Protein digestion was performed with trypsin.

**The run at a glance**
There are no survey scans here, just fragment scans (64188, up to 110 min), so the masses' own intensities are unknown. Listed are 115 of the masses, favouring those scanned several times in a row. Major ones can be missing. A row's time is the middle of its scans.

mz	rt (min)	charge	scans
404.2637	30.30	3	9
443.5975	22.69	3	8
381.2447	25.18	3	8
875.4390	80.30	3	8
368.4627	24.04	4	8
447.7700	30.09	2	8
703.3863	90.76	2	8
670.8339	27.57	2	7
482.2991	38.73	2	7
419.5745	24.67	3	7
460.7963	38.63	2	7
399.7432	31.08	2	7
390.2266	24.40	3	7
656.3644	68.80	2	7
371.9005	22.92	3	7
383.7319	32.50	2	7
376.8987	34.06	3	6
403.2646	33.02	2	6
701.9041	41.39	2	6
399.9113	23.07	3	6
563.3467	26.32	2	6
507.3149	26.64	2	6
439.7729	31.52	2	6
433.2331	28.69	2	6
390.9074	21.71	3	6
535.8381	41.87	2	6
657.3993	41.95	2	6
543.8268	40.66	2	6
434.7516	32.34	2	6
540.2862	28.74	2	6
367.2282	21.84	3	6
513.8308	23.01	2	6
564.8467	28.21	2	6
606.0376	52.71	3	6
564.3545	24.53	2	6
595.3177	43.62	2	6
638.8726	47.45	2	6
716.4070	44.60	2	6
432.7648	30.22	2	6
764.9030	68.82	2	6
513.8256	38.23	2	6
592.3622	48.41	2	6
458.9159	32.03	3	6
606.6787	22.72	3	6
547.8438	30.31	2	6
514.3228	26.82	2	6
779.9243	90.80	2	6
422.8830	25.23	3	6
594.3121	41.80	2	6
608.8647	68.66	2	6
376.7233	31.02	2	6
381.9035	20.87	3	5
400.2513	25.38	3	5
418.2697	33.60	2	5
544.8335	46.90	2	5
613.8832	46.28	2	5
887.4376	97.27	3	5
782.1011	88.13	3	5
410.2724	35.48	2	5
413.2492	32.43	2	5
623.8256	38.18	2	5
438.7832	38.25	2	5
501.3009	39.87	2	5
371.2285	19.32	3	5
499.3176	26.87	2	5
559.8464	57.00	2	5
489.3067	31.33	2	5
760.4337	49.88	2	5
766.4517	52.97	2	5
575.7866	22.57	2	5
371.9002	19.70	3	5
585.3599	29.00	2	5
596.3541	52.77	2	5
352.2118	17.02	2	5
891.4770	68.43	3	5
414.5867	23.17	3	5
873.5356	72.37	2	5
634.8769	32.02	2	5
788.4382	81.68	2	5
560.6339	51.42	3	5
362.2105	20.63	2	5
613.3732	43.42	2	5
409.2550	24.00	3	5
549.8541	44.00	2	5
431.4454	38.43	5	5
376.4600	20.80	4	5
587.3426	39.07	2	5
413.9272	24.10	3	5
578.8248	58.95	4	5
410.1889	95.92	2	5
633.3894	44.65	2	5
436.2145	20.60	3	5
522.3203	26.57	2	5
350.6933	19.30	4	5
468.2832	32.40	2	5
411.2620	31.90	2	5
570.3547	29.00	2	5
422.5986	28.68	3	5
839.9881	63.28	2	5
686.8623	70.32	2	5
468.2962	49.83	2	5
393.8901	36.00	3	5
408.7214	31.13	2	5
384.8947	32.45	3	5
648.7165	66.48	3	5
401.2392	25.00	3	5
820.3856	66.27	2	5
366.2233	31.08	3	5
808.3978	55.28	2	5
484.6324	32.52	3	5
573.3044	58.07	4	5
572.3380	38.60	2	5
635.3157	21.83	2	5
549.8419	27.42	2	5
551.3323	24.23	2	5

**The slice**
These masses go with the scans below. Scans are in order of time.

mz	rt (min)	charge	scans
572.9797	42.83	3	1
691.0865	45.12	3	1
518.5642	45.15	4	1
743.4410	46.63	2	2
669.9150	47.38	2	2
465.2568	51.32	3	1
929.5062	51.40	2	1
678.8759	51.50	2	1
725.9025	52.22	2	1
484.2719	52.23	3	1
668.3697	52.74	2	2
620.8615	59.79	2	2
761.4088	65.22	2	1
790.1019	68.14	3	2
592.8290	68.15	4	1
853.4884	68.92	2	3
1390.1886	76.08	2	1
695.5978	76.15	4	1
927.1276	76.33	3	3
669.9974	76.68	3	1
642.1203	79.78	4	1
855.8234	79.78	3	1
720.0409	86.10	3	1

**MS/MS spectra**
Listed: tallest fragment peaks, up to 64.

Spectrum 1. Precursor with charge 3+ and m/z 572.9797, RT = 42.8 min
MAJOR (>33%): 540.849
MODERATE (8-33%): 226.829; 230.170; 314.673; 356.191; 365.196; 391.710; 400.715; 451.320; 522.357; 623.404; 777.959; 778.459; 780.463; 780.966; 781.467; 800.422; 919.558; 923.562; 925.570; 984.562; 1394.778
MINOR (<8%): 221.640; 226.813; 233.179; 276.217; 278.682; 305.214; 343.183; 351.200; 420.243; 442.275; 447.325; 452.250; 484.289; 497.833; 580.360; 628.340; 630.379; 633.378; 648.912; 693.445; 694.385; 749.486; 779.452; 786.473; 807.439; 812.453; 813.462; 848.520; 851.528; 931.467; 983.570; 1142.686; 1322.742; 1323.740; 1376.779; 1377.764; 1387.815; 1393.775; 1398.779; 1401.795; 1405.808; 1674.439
Annotated peaks:
451.320	y_1
522.357	y_2
623.404	y_3
786.473	y_4
442.275	b_1
221.640	b_1++
628.340	b_3
314.673	b_3++
365.196	b_4++
800.422	b_5
400.715	b_5++
931.467	b_6
356.191	b_4-H2O++
391.710	b_5-H2O++
305.214	whole tag
Assignment: [TMTpro]-HADTAMYTAK[TMTpro]
How sure: 99%
Runners-up: none

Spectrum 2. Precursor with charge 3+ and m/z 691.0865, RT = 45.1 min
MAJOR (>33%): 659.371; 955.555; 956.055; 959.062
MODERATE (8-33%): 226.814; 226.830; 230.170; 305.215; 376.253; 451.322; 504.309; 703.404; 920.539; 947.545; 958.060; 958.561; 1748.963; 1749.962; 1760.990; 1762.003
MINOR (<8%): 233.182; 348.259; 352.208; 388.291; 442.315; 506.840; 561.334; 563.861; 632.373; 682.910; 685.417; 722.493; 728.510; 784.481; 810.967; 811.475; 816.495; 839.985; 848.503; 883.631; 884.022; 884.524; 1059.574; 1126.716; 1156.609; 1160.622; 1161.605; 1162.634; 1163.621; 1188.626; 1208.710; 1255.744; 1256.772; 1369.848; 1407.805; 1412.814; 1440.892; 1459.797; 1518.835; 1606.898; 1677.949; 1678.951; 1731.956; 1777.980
Annotated peaks:
451.322	y_1
883.631	y_2
442.315	y_2++
506.840	y_3++
1126.716	y_4
563.861	y_4++
1255.744	y_5
784.481	y_9++
848.503	y_10++
376.253	b_1
504.309	b_2
561.334	b_3
632.373	b_4
703.404	b_5
816.495	b_6
1059.574	b_8
1188.626	b_9
810.967	b_10++
839.985	y_10-NH3++
348.259	a_1
1160.622	a_9
685.417	precursor-NH3+++
305.215	whole tag
Assignment: [TMTpro]-AQGAALENEK[TMTpro]K[TMTpro]
How sure: 60%
Runners-up: [TMTpro]-AQGAAIENEK[TMTpro]K[TMTpro] 30%

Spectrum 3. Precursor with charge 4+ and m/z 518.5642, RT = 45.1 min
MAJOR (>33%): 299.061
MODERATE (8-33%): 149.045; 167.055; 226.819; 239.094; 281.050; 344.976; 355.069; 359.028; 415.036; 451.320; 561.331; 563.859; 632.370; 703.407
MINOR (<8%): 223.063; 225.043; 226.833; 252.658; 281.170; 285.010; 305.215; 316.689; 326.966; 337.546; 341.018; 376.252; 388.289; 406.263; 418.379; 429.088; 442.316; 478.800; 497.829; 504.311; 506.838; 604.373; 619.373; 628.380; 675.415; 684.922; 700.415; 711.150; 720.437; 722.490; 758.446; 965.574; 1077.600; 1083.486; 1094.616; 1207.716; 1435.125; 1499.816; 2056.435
Annotated peaks:
451.320	y_1
442.316	y_2++
506.838	y_3++
563.859	y_4++
628.380	y_5++
684.922	y_6++
720.437	y_7++
376.252	b_1
504.311	b_2
561.331	b_3
632.370	b_4
703.407	b_5
497.829	y_3-H2O++
619.373	y_5-H2O++
604.373	a_4
675.415	a_5
305.215	whole tag
Assignment: [TMTpro]-AQGAALENEK[TMTpro]K[TMTpro]
How sure: 65%
Runners-up: [TMTpro]-AQGAAIENEK[TMTpro]K[TMTpro] 35%

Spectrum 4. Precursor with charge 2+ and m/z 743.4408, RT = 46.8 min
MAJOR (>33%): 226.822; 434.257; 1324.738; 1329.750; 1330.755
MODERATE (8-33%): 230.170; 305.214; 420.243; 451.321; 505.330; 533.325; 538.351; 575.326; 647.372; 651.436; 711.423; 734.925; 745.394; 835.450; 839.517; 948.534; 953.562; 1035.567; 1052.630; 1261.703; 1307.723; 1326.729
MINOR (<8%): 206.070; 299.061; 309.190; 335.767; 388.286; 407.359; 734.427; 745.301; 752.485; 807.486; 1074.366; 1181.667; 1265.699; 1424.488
Annotated peaks:
451.321	y_1
538.351	y_2
651.436	y_3
752.485	y_4
839.517	y_5
953.562	y_6
1052.630	y_7
434.257	b_1
533.325	b_2
647.372	b_3
835.450	b_5
948.534	b_6
1035.567	b_7
505.330	a_2
734.925	precursor-NH3++
305.214	whole tag
Assignment: [TMTpro]-EVNSTISK[TMTpro]
How sure: 99%
Runners-up: none

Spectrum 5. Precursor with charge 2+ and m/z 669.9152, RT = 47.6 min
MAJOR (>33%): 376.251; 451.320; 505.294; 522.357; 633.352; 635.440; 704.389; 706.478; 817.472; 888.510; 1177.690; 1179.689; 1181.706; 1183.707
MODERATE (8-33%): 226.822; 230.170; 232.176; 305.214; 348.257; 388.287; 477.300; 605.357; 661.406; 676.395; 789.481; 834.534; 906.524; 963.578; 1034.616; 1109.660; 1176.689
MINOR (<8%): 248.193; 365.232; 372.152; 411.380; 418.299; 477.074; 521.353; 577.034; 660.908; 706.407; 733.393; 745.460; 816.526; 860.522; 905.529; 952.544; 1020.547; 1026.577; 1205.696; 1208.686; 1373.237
Annotated peaks:
451.320	y_1
522.357	y_2
635.440	y_3
706.478	y_4
834.534	y_5
963.578	y_6
376.251	b_1
505.294	b_2
633.352	b_3
704.389	b_4
817.472	b_5
888.510	b_6
348.257	a_1
477.300	a_2
605.357	a_3
676.395	a_4
789.481	a_5
660.908	precursor-H2O++
661.406	precursor-NH3++
305.214	whole tag
Assignment: [TMTpro]-AEQALAK[TMTpro]
How sure: 99%
Runners-up: none

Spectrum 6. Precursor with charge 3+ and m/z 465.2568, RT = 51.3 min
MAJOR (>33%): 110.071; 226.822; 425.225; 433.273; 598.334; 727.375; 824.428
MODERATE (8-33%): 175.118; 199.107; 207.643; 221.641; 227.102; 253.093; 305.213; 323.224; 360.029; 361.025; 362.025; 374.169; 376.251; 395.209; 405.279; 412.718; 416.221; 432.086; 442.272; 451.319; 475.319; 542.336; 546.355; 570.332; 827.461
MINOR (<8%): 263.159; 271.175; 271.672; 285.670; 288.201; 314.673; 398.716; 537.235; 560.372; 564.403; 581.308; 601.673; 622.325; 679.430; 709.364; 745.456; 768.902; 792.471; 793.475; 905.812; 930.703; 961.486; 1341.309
Annotated peaks:
175.118	y_1
288.201	y_2
598.334	y_4
727.375	y_5
824.428	y_6
412.718	y_6++
961.486	y_7
433.273	b_1
570.332	b_2
285.670	b_2++
398.716	b_4++
271.175	y_2-NH3
581.308	y_4-NH3
709.364	y_5-H2O
405.279	a_1
542.336	a_2
199.107	PE-CO internal
227.102	PE internal
374.169	PEF internal
537.235	PEFY internal
110.071	Imm-H
305.213	whole tag
Assignment: [TMTpro]-QHPEFYLR
How sure: 99%
Runners-up: none

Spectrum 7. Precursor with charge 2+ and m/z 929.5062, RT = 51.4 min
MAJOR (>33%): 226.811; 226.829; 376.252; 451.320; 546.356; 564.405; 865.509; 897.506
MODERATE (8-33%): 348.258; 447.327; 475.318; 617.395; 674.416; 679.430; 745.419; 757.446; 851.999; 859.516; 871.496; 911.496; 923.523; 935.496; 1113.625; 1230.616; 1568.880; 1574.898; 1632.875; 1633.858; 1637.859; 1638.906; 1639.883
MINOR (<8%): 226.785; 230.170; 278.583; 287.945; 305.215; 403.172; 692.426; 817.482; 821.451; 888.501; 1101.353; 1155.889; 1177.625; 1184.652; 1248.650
Annotated peaks:
451.320	y_1
564.405	y_2
679.430	y_3
923.523	y_5
376.252	b_1
475.318	b_2
546.356	b_3
617.395	b_4
674.416	b_5
821.451	b_6
935.496	b_7
859.516	y_5-CH4SO
1177.625	y_8-CH4SO
871.496	b_7-CH4SO
1230.616	b_10-CH4SO
348.258	a_1
447.327	a_2
897.506	precursor-CH4SO++
305.215	whole tag
Assignment: [TMTpro]-AVAAGM[Oxidation]NPM[Oxidation]DLK[TMTpro]
How sure: 99%
Runners-up: none

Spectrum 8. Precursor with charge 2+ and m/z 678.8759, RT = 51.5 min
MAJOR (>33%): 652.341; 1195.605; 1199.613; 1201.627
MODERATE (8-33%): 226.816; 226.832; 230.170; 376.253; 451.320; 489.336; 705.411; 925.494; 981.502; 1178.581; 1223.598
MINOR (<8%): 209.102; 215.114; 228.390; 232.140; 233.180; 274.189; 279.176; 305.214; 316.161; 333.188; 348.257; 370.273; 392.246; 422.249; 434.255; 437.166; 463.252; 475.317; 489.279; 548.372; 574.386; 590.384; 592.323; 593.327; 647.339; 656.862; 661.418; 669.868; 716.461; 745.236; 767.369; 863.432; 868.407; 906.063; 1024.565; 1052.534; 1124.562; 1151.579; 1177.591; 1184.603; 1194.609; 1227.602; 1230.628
Annotated peaks:
232.140	y_2
333.188	y_3
489.279	y_5
652.341	y_6
767.369	y_7
981.502	y_9
376.253	b_1
489.336	b_2
590.384	b_3
705.411	b_4
925.494	b_6
1024.565	b_7
215.114	y_2-NH3
316.161	y_3-NH3
348.257	a_1
669.868	precursor-H2O++
437.166	TDYG internal
305.214	whole tag
Assignment: [TMTpro]-AITDYGVTGR
How sure: 99%
Runners-up: none

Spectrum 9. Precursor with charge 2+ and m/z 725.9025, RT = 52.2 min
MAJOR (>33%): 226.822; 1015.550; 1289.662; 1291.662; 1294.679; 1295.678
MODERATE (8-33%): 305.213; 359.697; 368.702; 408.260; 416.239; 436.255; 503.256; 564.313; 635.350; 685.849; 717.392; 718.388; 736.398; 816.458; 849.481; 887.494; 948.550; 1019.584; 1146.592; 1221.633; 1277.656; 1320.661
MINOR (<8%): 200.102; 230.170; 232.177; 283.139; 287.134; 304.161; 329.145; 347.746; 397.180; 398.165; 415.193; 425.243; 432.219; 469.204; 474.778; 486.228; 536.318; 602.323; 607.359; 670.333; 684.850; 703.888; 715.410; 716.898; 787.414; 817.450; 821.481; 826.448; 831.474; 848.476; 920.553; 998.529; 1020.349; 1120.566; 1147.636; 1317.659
Annotated peaks:
304.161	y_2
432.219	y_3
503.256	y_4
602.323	y_5
715.410	y_6
816.458	y_7
887.494	y_8
1015.550	y_9
436.255	b_1
564.313	b_2
635.350	b_3
736.398	b_4
849.481	b_5
948.550	b_6
1019.584	b_7
1147.636	b_8
287.134	y_2-NH3
415.193	y_3-NH3
486.228	y_4-NH3
998.529	y_9-NH3
718.388	b_4-H2O
831.474	b_5-H2O
408.260	a_1
536.318	a_2
607.359	a_3
821.481	a_5
920.553	a_6
716.898	precursor-H2O++
717.392	precursor-NH3++
329.145	AQE internal
305.213	whole tag
Assignment: [TMTpro]-MQATLVAQER
How sure: 99%
Runners-up: none

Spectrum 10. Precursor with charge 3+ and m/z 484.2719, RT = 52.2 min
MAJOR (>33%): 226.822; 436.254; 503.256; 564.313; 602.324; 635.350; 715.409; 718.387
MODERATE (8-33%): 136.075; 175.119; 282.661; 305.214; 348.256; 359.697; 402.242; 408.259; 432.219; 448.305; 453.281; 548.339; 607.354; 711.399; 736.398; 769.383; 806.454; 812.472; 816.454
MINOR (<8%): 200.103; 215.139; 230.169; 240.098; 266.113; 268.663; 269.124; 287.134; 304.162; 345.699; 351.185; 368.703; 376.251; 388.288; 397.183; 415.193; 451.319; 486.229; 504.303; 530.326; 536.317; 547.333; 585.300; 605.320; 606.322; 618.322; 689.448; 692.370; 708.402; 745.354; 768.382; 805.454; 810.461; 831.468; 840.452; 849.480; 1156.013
Same neutral mass as scan 9, at another charge and at about the same time. Shared peaks include scan 9's b_4, b_5, y_2, y_3, y_4, y_5, y_6 and y_7.
Annotated peaks:
175.119	y_1
304.162	y_2
432.219	y_3
503.256	y_4
602.324	y_5
715.409	y_6
816.454	y_7
436.254	b_1
564.313	b_2
635.350	b_3
736.398	b_4
849.480	b_5
287.134	y_2-NH3
415.193	y_3-NH3
486.229	y_4-NH3
585.300	y_5-NH3
618.322	b_3-NH3
718.387	b_4-H2O
831.468	b_5-H2O
408.259	a_1
536.317	a_2
607.354	a_3
708.402	a_4
200.103	QA internal
215.139	TL internal
305.214	whole tag
Assignment: [TMTpro]-MQATLVAQER
How sure: 99%
Runners-up: none

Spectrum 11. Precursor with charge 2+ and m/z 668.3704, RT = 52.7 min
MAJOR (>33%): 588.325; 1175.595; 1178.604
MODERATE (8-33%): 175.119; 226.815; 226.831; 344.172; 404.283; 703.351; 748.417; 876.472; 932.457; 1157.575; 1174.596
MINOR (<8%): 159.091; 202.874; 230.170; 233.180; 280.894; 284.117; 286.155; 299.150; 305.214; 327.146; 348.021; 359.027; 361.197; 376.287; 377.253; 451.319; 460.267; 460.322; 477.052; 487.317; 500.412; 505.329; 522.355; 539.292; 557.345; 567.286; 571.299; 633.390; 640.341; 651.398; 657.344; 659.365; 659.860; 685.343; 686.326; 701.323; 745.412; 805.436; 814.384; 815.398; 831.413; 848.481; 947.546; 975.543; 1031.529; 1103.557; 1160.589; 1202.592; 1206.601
Annotated peaks:
175.119	y_1
361.197	y_2
460.267	y_3
588.325	y_5
703.351	y_6
831.413	y_7
932.457	y_8
404.283	b_1
505.329	b_2
633.390	b_3
748.417	b_4
805.436	b_5
876.472	b_6
975.543	b_7
344.172	y_2-NH3
571.299	y_5-NH3
286.155	y_5-NH3++
686.326	y_6-NH3
814.384	y_7-NH3
487.317	b_2-H2O
376.287	a_1
848.481	a_6
947.546	a_7
659.365	precursor-H2O++
659.860	precursor-NH3++
159.091	Imm-W
305.214	whole tag
Assignment: [TMTpro]-VTQN[Deamidated]GAVWR
How sure: 99%
Runners-up: none

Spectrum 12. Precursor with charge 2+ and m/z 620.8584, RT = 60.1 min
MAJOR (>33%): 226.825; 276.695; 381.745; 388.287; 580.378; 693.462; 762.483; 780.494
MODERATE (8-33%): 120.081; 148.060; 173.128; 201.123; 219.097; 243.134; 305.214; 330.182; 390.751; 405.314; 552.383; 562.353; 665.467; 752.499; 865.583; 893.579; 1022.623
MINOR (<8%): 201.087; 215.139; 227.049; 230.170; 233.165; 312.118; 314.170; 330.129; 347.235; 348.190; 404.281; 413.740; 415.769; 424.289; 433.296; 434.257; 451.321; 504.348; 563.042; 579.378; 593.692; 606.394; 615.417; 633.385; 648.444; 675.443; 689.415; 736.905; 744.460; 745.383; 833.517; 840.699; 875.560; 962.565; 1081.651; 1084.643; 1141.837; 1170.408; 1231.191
Annotated peaks:
148.060	y_1
219.097	y_2
580.378	b_2
693.462	b_3
780.494	b_4
390.751	b_4++
893.579	b_5
1022.623	b_6
201.087	y_2-H2O
330.129	y_3-H2O
762.483	b_4-H2O
381.745	b_4-H2O++
875.560	b_5-H2O
405.314	a_1
552.383	a_2
665.467	a_3
752.499	a_4
865.583	a_5
173.128	IS-CO internal
201.123	IS internal
215.139	IE-CO internal
243.134	IE internal
314.170	IEA internal
330.182	FIS-H2O internal
348.190	FIS internal
120.081	Imm-F
305.214	whole tag
Assignment: K[TMTpro]FISIEAE
How sure: 85%
Runners-up: another sequence or form 15%

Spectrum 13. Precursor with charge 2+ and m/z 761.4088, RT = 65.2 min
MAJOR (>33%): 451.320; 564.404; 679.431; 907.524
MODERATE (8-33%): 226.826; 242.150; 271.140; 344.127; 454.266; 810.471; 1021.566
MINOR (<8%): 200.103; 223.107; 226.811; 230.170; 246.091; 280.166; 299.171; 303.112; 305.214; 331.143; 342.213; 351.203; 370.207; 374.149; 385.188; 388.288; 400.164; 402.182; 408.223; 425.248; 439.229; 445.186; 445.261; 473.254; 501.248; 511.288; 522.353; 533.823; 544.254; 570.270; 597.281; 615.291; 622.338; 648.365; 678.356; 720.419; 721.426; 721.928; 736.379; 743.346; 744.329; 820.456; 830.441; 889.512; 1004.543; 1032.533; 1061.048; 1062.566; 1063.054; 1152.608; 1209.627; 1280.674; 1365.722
Compared with scan 7, the neutral mass is about 336.19 Da lighter. Recurring here: that scan's y_1, y_2 and y_3.
Annotated peaks:
451.320	y_1
564.404	y_2
679.431	y_3
810.471	y_4
907.524	y_5
1021.566	y_6
511.288	y_6++
1152.608	y_7
1209.627	y_8
1280.674	y_9
242.150	b_3
370.207	b_5
501.248	b_6
615.291	b_7
889.512	y_5-H2O
1004.543	y_6-NH3
597.281	b_7-H2O
342.213	a_5
473.254	a_6
200.103	AAG internal
246.091	MN internal
299.171	VAAG internal
303.112	GMN internal
331.143	AAGM internal
344.127	PMD internal
374.149	AGMN internal
400.164	GMNP internal
305.214	whole tag
Assignment: AVAAGMNPMDLK[TMTpro]
How sure: 99%
Runners-up: none

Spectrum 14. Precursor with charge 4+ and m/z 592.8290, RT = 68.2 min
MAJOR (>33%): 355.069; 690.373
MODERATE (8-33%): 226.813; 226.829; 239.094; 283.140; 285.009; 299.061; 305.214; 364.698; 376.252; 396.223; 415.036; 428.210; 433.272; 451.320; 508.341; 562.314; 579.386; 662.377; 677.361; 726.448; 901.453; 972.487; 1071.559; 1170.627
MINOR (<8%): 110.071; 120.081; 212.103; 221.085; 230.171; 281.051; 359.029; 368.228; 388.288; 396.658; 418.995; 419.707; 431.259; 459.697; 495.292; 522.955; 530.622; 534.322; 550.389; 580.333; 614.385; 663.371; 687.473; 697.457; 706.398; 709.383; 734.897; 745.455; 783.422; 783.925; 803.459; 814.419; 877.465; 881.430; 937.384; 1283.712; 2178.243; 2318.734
Annotated peaks:
677.361	y_5
814.419	y_6
901.453	y_7
972.487	y_8
1071.559	y_9
1170.627	y_10
1283.712	y_11
734.897	y_14++
783.422	y_15++
376.252	b_1
433.272	b_2
562.314	b_3
690.373	b_4
803.459	b_5
534.322	a_3
662.377	a_4
212.103	PGG internal
283.140	PGGA internal
396.223	QIPG internal
428.210	GEQI internal
495.292	PGGALV internal
110.071	Imm-H
305.214	whole tag
783.925	y_15++ isotope
Assignment: [TMTpro]-AGEQIPGGALVVASHPEYIR
How sure: 99%
Runners-up: none

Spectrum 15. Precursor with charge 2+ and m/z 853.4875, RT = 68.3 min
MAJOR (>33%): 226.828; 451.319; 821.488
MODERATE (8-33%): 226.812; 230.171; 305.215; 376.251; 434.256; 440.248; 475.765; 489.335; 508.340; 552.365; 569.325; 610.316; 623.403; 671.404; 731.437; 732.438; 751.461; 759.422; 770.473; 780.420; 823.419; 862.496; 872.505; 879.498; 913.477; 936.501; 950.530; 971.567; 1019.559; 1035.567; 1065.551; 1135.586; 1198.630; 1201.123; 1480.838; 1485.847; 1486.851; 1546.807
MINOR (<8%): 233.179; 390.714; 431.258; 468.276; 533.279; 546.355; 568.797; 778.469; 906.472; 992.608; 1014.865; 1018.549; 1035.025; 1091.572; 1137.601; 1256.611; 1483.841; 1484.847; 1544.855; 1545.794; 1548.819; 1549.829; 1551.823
Annotated peaks:
451.319	y_1
508.340	y_2
671.404	y_3
770.473	y_4
434.256	b_1
823.419	b_4
936.501	b_5
1035.567	b_6
1198.630	b_7
759.422	b_4-CH4SO
872.505	b_5-CH4SO
971.567	b_6-CH4SO
821.488	precursor-CH4SO++
305.215	whole tag
Assignment: [TMTpro]-EM[Oxidation]LEIVYGK[TMTpro]
How sure: 99%
Runners-up: none

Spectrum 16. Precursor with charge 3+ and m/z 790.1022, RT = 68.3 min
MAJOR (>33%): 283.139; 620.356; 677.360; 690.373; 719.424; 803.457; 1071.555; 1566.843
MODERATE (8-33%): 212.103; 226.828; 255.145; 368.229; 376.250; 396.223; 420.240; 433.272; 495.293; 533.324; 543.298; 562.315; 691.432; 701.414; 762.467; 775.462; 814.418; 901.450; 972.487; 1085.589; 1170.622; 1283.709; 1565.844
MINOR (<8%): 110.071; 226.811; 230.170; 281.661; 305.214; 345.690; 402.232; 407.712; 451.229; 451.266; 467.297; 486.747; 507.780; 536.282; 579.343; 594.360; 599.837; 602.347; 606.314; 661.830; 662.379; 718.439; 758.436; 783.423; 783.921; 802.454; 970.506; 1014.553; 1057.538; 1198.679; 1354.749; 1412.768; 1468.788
Same neutral mass as scan 14, in a different charge state and at about the same time. Shared peaks include scan 14's y_5, y_6, y_7, y_8, y_9, y_10, y_11 and y_15++.
Annotated peaks:
451.266	y_3
677.360	y_5
814.418	y_6
407.712	y_6++
901.450	y_7
451.229	y_7++
972.487	y_8
486.747	y_8++
1071.555	y_9
536.282	y_9++
1170.622	y_10
1283.709	y_11
1354.749	y_12
1468.788	y_14
1565.844	y_15
783.423	y_15++
376.250	b_1
433.272	b_2
562.315	b_3
690.373	b_4
803.457	b_5
1014.553	b_8
1085.589	b_9
1198.679	b_10
662.379	a_4
775.462	a_5
212.103	PGG internal
283.139	PGGA internal
396.223	QIPG internal
495.293	PGGALV internal
110.071	Imm-H
305.214	whole tag
783.921	y_15++ isotope
1566.843	y_15 isotope
Assignment: [TMTpro]-AGEQIPGGALVVASHPEYIR
How sure: 99%
Runners-up: none

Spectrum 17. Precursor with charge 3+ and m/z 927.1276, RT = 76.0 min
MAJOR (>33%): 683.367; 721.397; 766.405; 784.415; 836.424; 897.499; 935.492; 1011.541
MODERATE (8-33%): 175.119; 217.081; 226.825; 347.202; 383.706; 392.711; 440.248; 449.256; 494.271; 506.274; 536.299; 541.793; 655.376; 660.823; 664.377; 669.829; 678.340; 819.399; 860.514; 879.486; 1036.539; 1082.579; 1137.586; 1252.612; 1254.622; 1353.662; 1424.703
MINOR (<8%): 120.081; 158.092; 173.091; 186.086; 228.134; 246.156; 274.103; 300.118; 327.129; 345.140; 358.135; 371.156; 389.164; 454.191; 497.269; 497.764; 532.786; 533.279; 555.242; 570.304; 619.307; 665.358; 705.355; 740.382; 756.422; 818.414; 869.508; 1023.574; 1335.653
Annotated peaks:
175.119	y_1
246.156	y_2
347.202	y_3
494.271	y_4
664.377	y_6
721.397	y_7
836.424	y_8
935.492	y_9
1036.539	y_10
1137.586	y_11
1252.612	y_12
1353.662	y_13
1424.703	y_14
536.299	b_3
683.367	b_4
784.415	b_5
897.499	b_6
1011.541	b_7
1082.579	b_8
1254.622	b_10
158.092	y_1-NH3
818.414	y_8-H2O
819.399	y_8-NH3
1335.653	y_13-H2O
665.358	b_4-H2O
766.405	b_5-H2O
879.486	b_6-H2O
655.376	a_4
756.422	a_5
869.508	a_6
173.091	TA internal
186.086	NA internal
217.081	DT internal
228.134	LN internal
274.103	GDT internal
345.140	AGDT internal
358.135	NAGD internal
389.164	DTAT internal
120.081	Imm-F
Assignment: [TMTpro]-GSSFTLNAGDTATDTTVN[Deamidated]GGLFTAR
How sure: 99%
Runners-up: none

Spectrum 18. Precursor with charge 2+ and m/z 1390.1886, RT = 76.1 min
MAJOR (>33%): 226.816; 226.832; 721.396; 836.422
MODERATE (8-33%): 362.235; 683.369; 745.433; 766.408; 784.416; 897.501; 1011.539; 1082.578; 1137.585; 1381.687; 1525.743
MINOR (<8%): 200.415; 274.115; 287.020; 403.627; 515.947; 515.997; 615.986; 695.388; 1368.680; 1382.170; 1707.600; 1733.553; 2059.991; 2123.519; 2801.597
Same neutral mass as scan 17, in a different charge state and at about the same time. Shared peaks include scan 17's b_4, b_5, b_6, b_7, b_8, y_7, y_8 and y_11.
Annotated peaks:
721.396	y_7
836.422	y_8
1137.585	y_11
1525.743	y_15
362.235	b_1
683.369	b_4
784.416	b_5
897.501	b_6
1011.539	b_7
1082.578	b_8
766.408	b_5-H2O
Assignment: [TMTpro]-GSSFTLNAGDTATDTTVN[Deamidated]GGLFTAR
How sure: 90%
Runners-up: none

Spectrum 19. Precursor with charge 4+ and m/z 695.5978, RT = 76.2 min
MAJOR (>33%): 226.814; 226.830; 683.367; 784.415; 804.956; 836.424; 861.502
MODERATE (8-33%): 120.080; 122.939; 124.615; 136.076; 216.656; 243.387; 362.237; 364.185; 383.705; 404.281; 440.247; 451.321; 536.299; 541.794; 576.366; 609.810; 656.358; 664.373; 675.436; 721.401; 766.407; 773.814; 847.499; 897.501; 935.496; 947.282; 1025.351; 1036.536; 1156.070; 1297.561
Same neutral mass as scan 18, at another charge and at about the same time. The peaks in common include scan 18's b_1, b_4, b_5, b_6, y_7 and y_8.
Annotated peaks:
664.373	y_6
721.401	y_7
836.424	y_8
935.496	y_9
1036.536	y_10
362.237	b_1
536.299	b_3
683.367	b_4
784.415	b_5
897.501	b_6
766.407	b_5-H2O
120.080	Imm-F
Assignment: [TMTpro]-GSSFTLNAGDTATDTTVN[Deamidated]GGLFTAR
How sure: 90%
Runners-up: none

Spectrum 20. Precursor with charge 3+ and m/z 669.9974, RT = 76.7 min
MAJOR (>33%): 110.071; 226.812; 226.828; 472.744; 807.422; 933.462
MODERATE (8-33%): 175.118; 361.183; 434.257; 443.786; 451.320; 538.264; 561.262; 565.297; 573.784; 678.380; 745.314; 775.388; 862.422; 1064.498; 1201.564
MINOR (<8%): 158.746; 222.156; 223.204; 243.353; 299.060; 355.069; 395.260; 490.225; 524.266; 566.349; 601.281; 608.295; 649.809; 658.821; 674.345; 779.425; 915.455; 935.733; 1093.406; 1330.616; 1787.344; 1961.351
Annotated peaks:
175.118	y_1
361.183	y_3
490.225	y_4
561.262	y_5
674.345	y_6
775.388	y_7
862.422	y_8
933.462	y_9
1064.498	y_10
1201.564	y_11
601.281	y_11++
1330.616	y_12
434.257	b_1
565.297	b_2
678.380	b_3
807.422	b_4
472.744	b_5++
538.264	b_6++
573.784	b_7++
915.455	y_9-H2O
608.295	b_8-H2O++
658.821	b_9-H2O++
779.425	a_4
110.071	Imm-H
Assignment: [TMTpro]-EMLEHMASTLAQ[Deamidated]GER
How sure: 99%
Runners-up: none

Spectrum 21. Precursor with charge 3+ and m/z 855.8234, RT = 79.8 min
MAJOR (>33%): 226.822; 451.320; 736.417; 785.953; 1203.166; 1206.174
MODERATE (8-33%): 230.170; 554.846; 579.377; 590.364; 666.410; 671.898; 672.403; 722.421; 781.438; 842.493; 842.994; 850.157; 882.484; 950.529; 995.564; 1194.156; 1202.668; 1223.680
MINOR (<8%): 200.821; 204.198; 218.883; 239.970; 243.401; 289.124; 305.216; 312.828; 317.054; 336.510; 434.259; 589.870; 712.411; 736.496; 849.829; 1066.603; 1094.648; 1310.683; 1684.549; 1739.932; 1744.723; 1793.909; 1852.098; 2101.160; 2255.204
Annotated peaks:
451.320	y_1
579.377	y_2
666.410	y_3
781.438	y_4
882.484	y_5
995.564	y_6
1223.680	y_8
1066.603	y_13++
434.259	b_1
554.846	b_4++
590.364	b_5++
671.898	b_6++
736.417	b_7++
785.953	b_8++
842.493	b_9++
950.529	b_11++
849.829	precursor-H2O+++
850.157	precursor-NH3+++
305.216	whole tag
672.403	b_6++ isotope
842.994	b_9++ isotope
Assignment: [TMTpro]-EIK[TMTpro]EAYEVLTDSQK[TMTpro]
How sure: 99%
Runners-up: none

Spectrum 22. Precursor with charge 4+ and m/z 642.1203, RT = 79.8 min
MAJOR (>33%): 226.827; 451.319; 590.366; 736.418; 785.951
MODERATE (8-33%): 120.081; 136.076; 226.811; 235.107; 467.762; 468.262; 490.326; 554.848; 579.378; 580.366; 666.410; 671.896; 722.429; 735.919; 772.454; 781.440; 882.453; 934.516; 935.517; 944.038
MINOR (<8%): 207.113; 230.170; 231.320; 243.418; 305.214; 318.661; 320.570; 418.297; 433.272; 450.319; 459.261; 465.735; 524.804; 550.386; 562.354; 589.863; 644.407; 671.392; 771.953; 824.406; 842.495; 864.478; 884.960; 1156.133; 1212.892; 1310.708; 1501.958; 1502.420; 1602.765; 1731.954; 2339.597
Same neutral mass as scan 21, at another charge and at about the same time. The peaks in common include scan 21's b_6++, b_7++, b_8++, b_9++, y_1, y_2, y_3 and y_4.
Annotated peaks:
451.319	y_1
579.378	y_2
666.410	y_3
781.440	y_4
490.326	b_3++
554.848	b_4++
590.366	b_5++
671.896	b_6++
736.418	b_7++
785.951	b_8++
842.495	b_9++
562.354	y_2-NH3
864.478	y_5-H2O
207.113	AY-CO internal
235.107	AY internal
136.076	Imm-Y
305.214	whole tag
Assignment: [TMTpro]-EIK[TMTpro]EAYEVLTDSQK[TMTpro]
How sure: 98%
Runners-up: none

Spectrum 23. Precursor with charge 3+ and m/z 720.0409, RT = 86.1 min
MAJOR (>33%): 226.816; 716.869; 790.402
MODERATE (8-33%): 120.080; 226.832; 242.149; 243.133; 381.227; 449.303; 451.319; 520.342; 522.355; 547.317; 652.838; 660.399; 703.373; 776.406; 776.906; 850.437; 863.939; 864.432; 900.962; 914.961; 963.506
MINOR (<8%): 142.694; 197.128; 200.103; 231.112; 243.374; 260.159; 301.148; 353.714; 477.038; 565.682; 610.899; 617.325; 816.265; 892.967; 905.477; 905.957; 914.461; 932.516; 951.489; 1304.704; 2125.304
Annotated peaks:
260.159	y_2
905.477	b_6
617.325	b_9++
652.838	b_10++
716.869	b_11++
790.402	b_12++
863.939	b_13++
914.461	b_14++
242.149	y_2-H2O
243.133	y_2-NH3
905.957	b_14-NH3++
449.303	a_2
301.148	TAQ internal
120.080	Imm-F
Assignment: [TMTpro]-TADEALRDGAQFFTAQL
How sure: 99%
Runners-up: none

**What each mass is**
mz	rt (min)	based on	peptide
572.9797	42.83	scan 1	[TMTpro]-HADTAMYTAK[TMTpro]
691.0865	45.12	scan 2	[TMTpro]-AQGAALENEK[TMTpro]K[TMTpro] (I or L uncertain)
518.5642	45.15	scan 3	[TMTpro]-AQGAALENEK[TMTpro]K[TMTpro] (I or L uncertain)
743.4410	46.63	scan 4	[TMTpro]-EVNSTISK[TMTpro]
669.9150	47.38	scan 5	[TMTpro]-AEQALAK[TMTpro]
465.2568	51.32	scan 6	[TMTpro]-QHPEFYLR
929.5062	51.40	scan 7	[TMTpro]-AVAAGM[Oxidation]NPM[Oxidation]DLK[TMTpro]
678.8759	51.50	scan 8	[TMTpro]-AITDYGVTGR
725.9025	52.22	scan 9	[TMTpro]-MQATLVAQER
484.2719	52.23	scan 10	[TMTpro]-MQATLVAQER
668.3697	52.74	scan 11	[TMTpro]-VTQN[Deamidated]GAVWR
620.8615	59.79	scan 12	K[TMTpro]FISIEAE
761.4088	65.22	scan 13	AVAAGMNPMDLK[TMTpro]
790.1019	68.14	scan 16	[TMTpro]-AGEQIPGGALVVASHPEYIR
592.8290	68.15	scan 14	[TMTpro]-AGEQIPGGALVVASHPEYIR
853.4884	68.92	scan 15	[TMTpro]-EM[Oxidation]LEIVYGK[TMTpro]
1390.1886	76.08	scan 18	[TMTpro]-GSSFTLNAGDTATDTTVN[Deamidated]GGLFTAR
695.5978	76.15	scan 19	[TMTpro]-GSSFTLNAGDTATDTTVN[Deamidated]GGLFTAR
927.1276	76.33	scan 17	[TMTpro]-GSSFTLNAGDTATDTTVN[Deamidated]GGLFTAR
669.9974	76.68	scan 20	[TMTpro]-EMLEHMASTLAQ[Deamidated]GER
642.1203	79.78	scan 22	[TMTpro]-EIK[TMTpro]EAYEVLTDSQK[TMTpro]
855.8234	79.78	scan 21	[TMTpro]-EIK[TMTpro]EAYEVLTDSQK[TMTpro]
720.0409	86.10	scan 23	[TMTpro]-TADEALRDGAQFFTAQL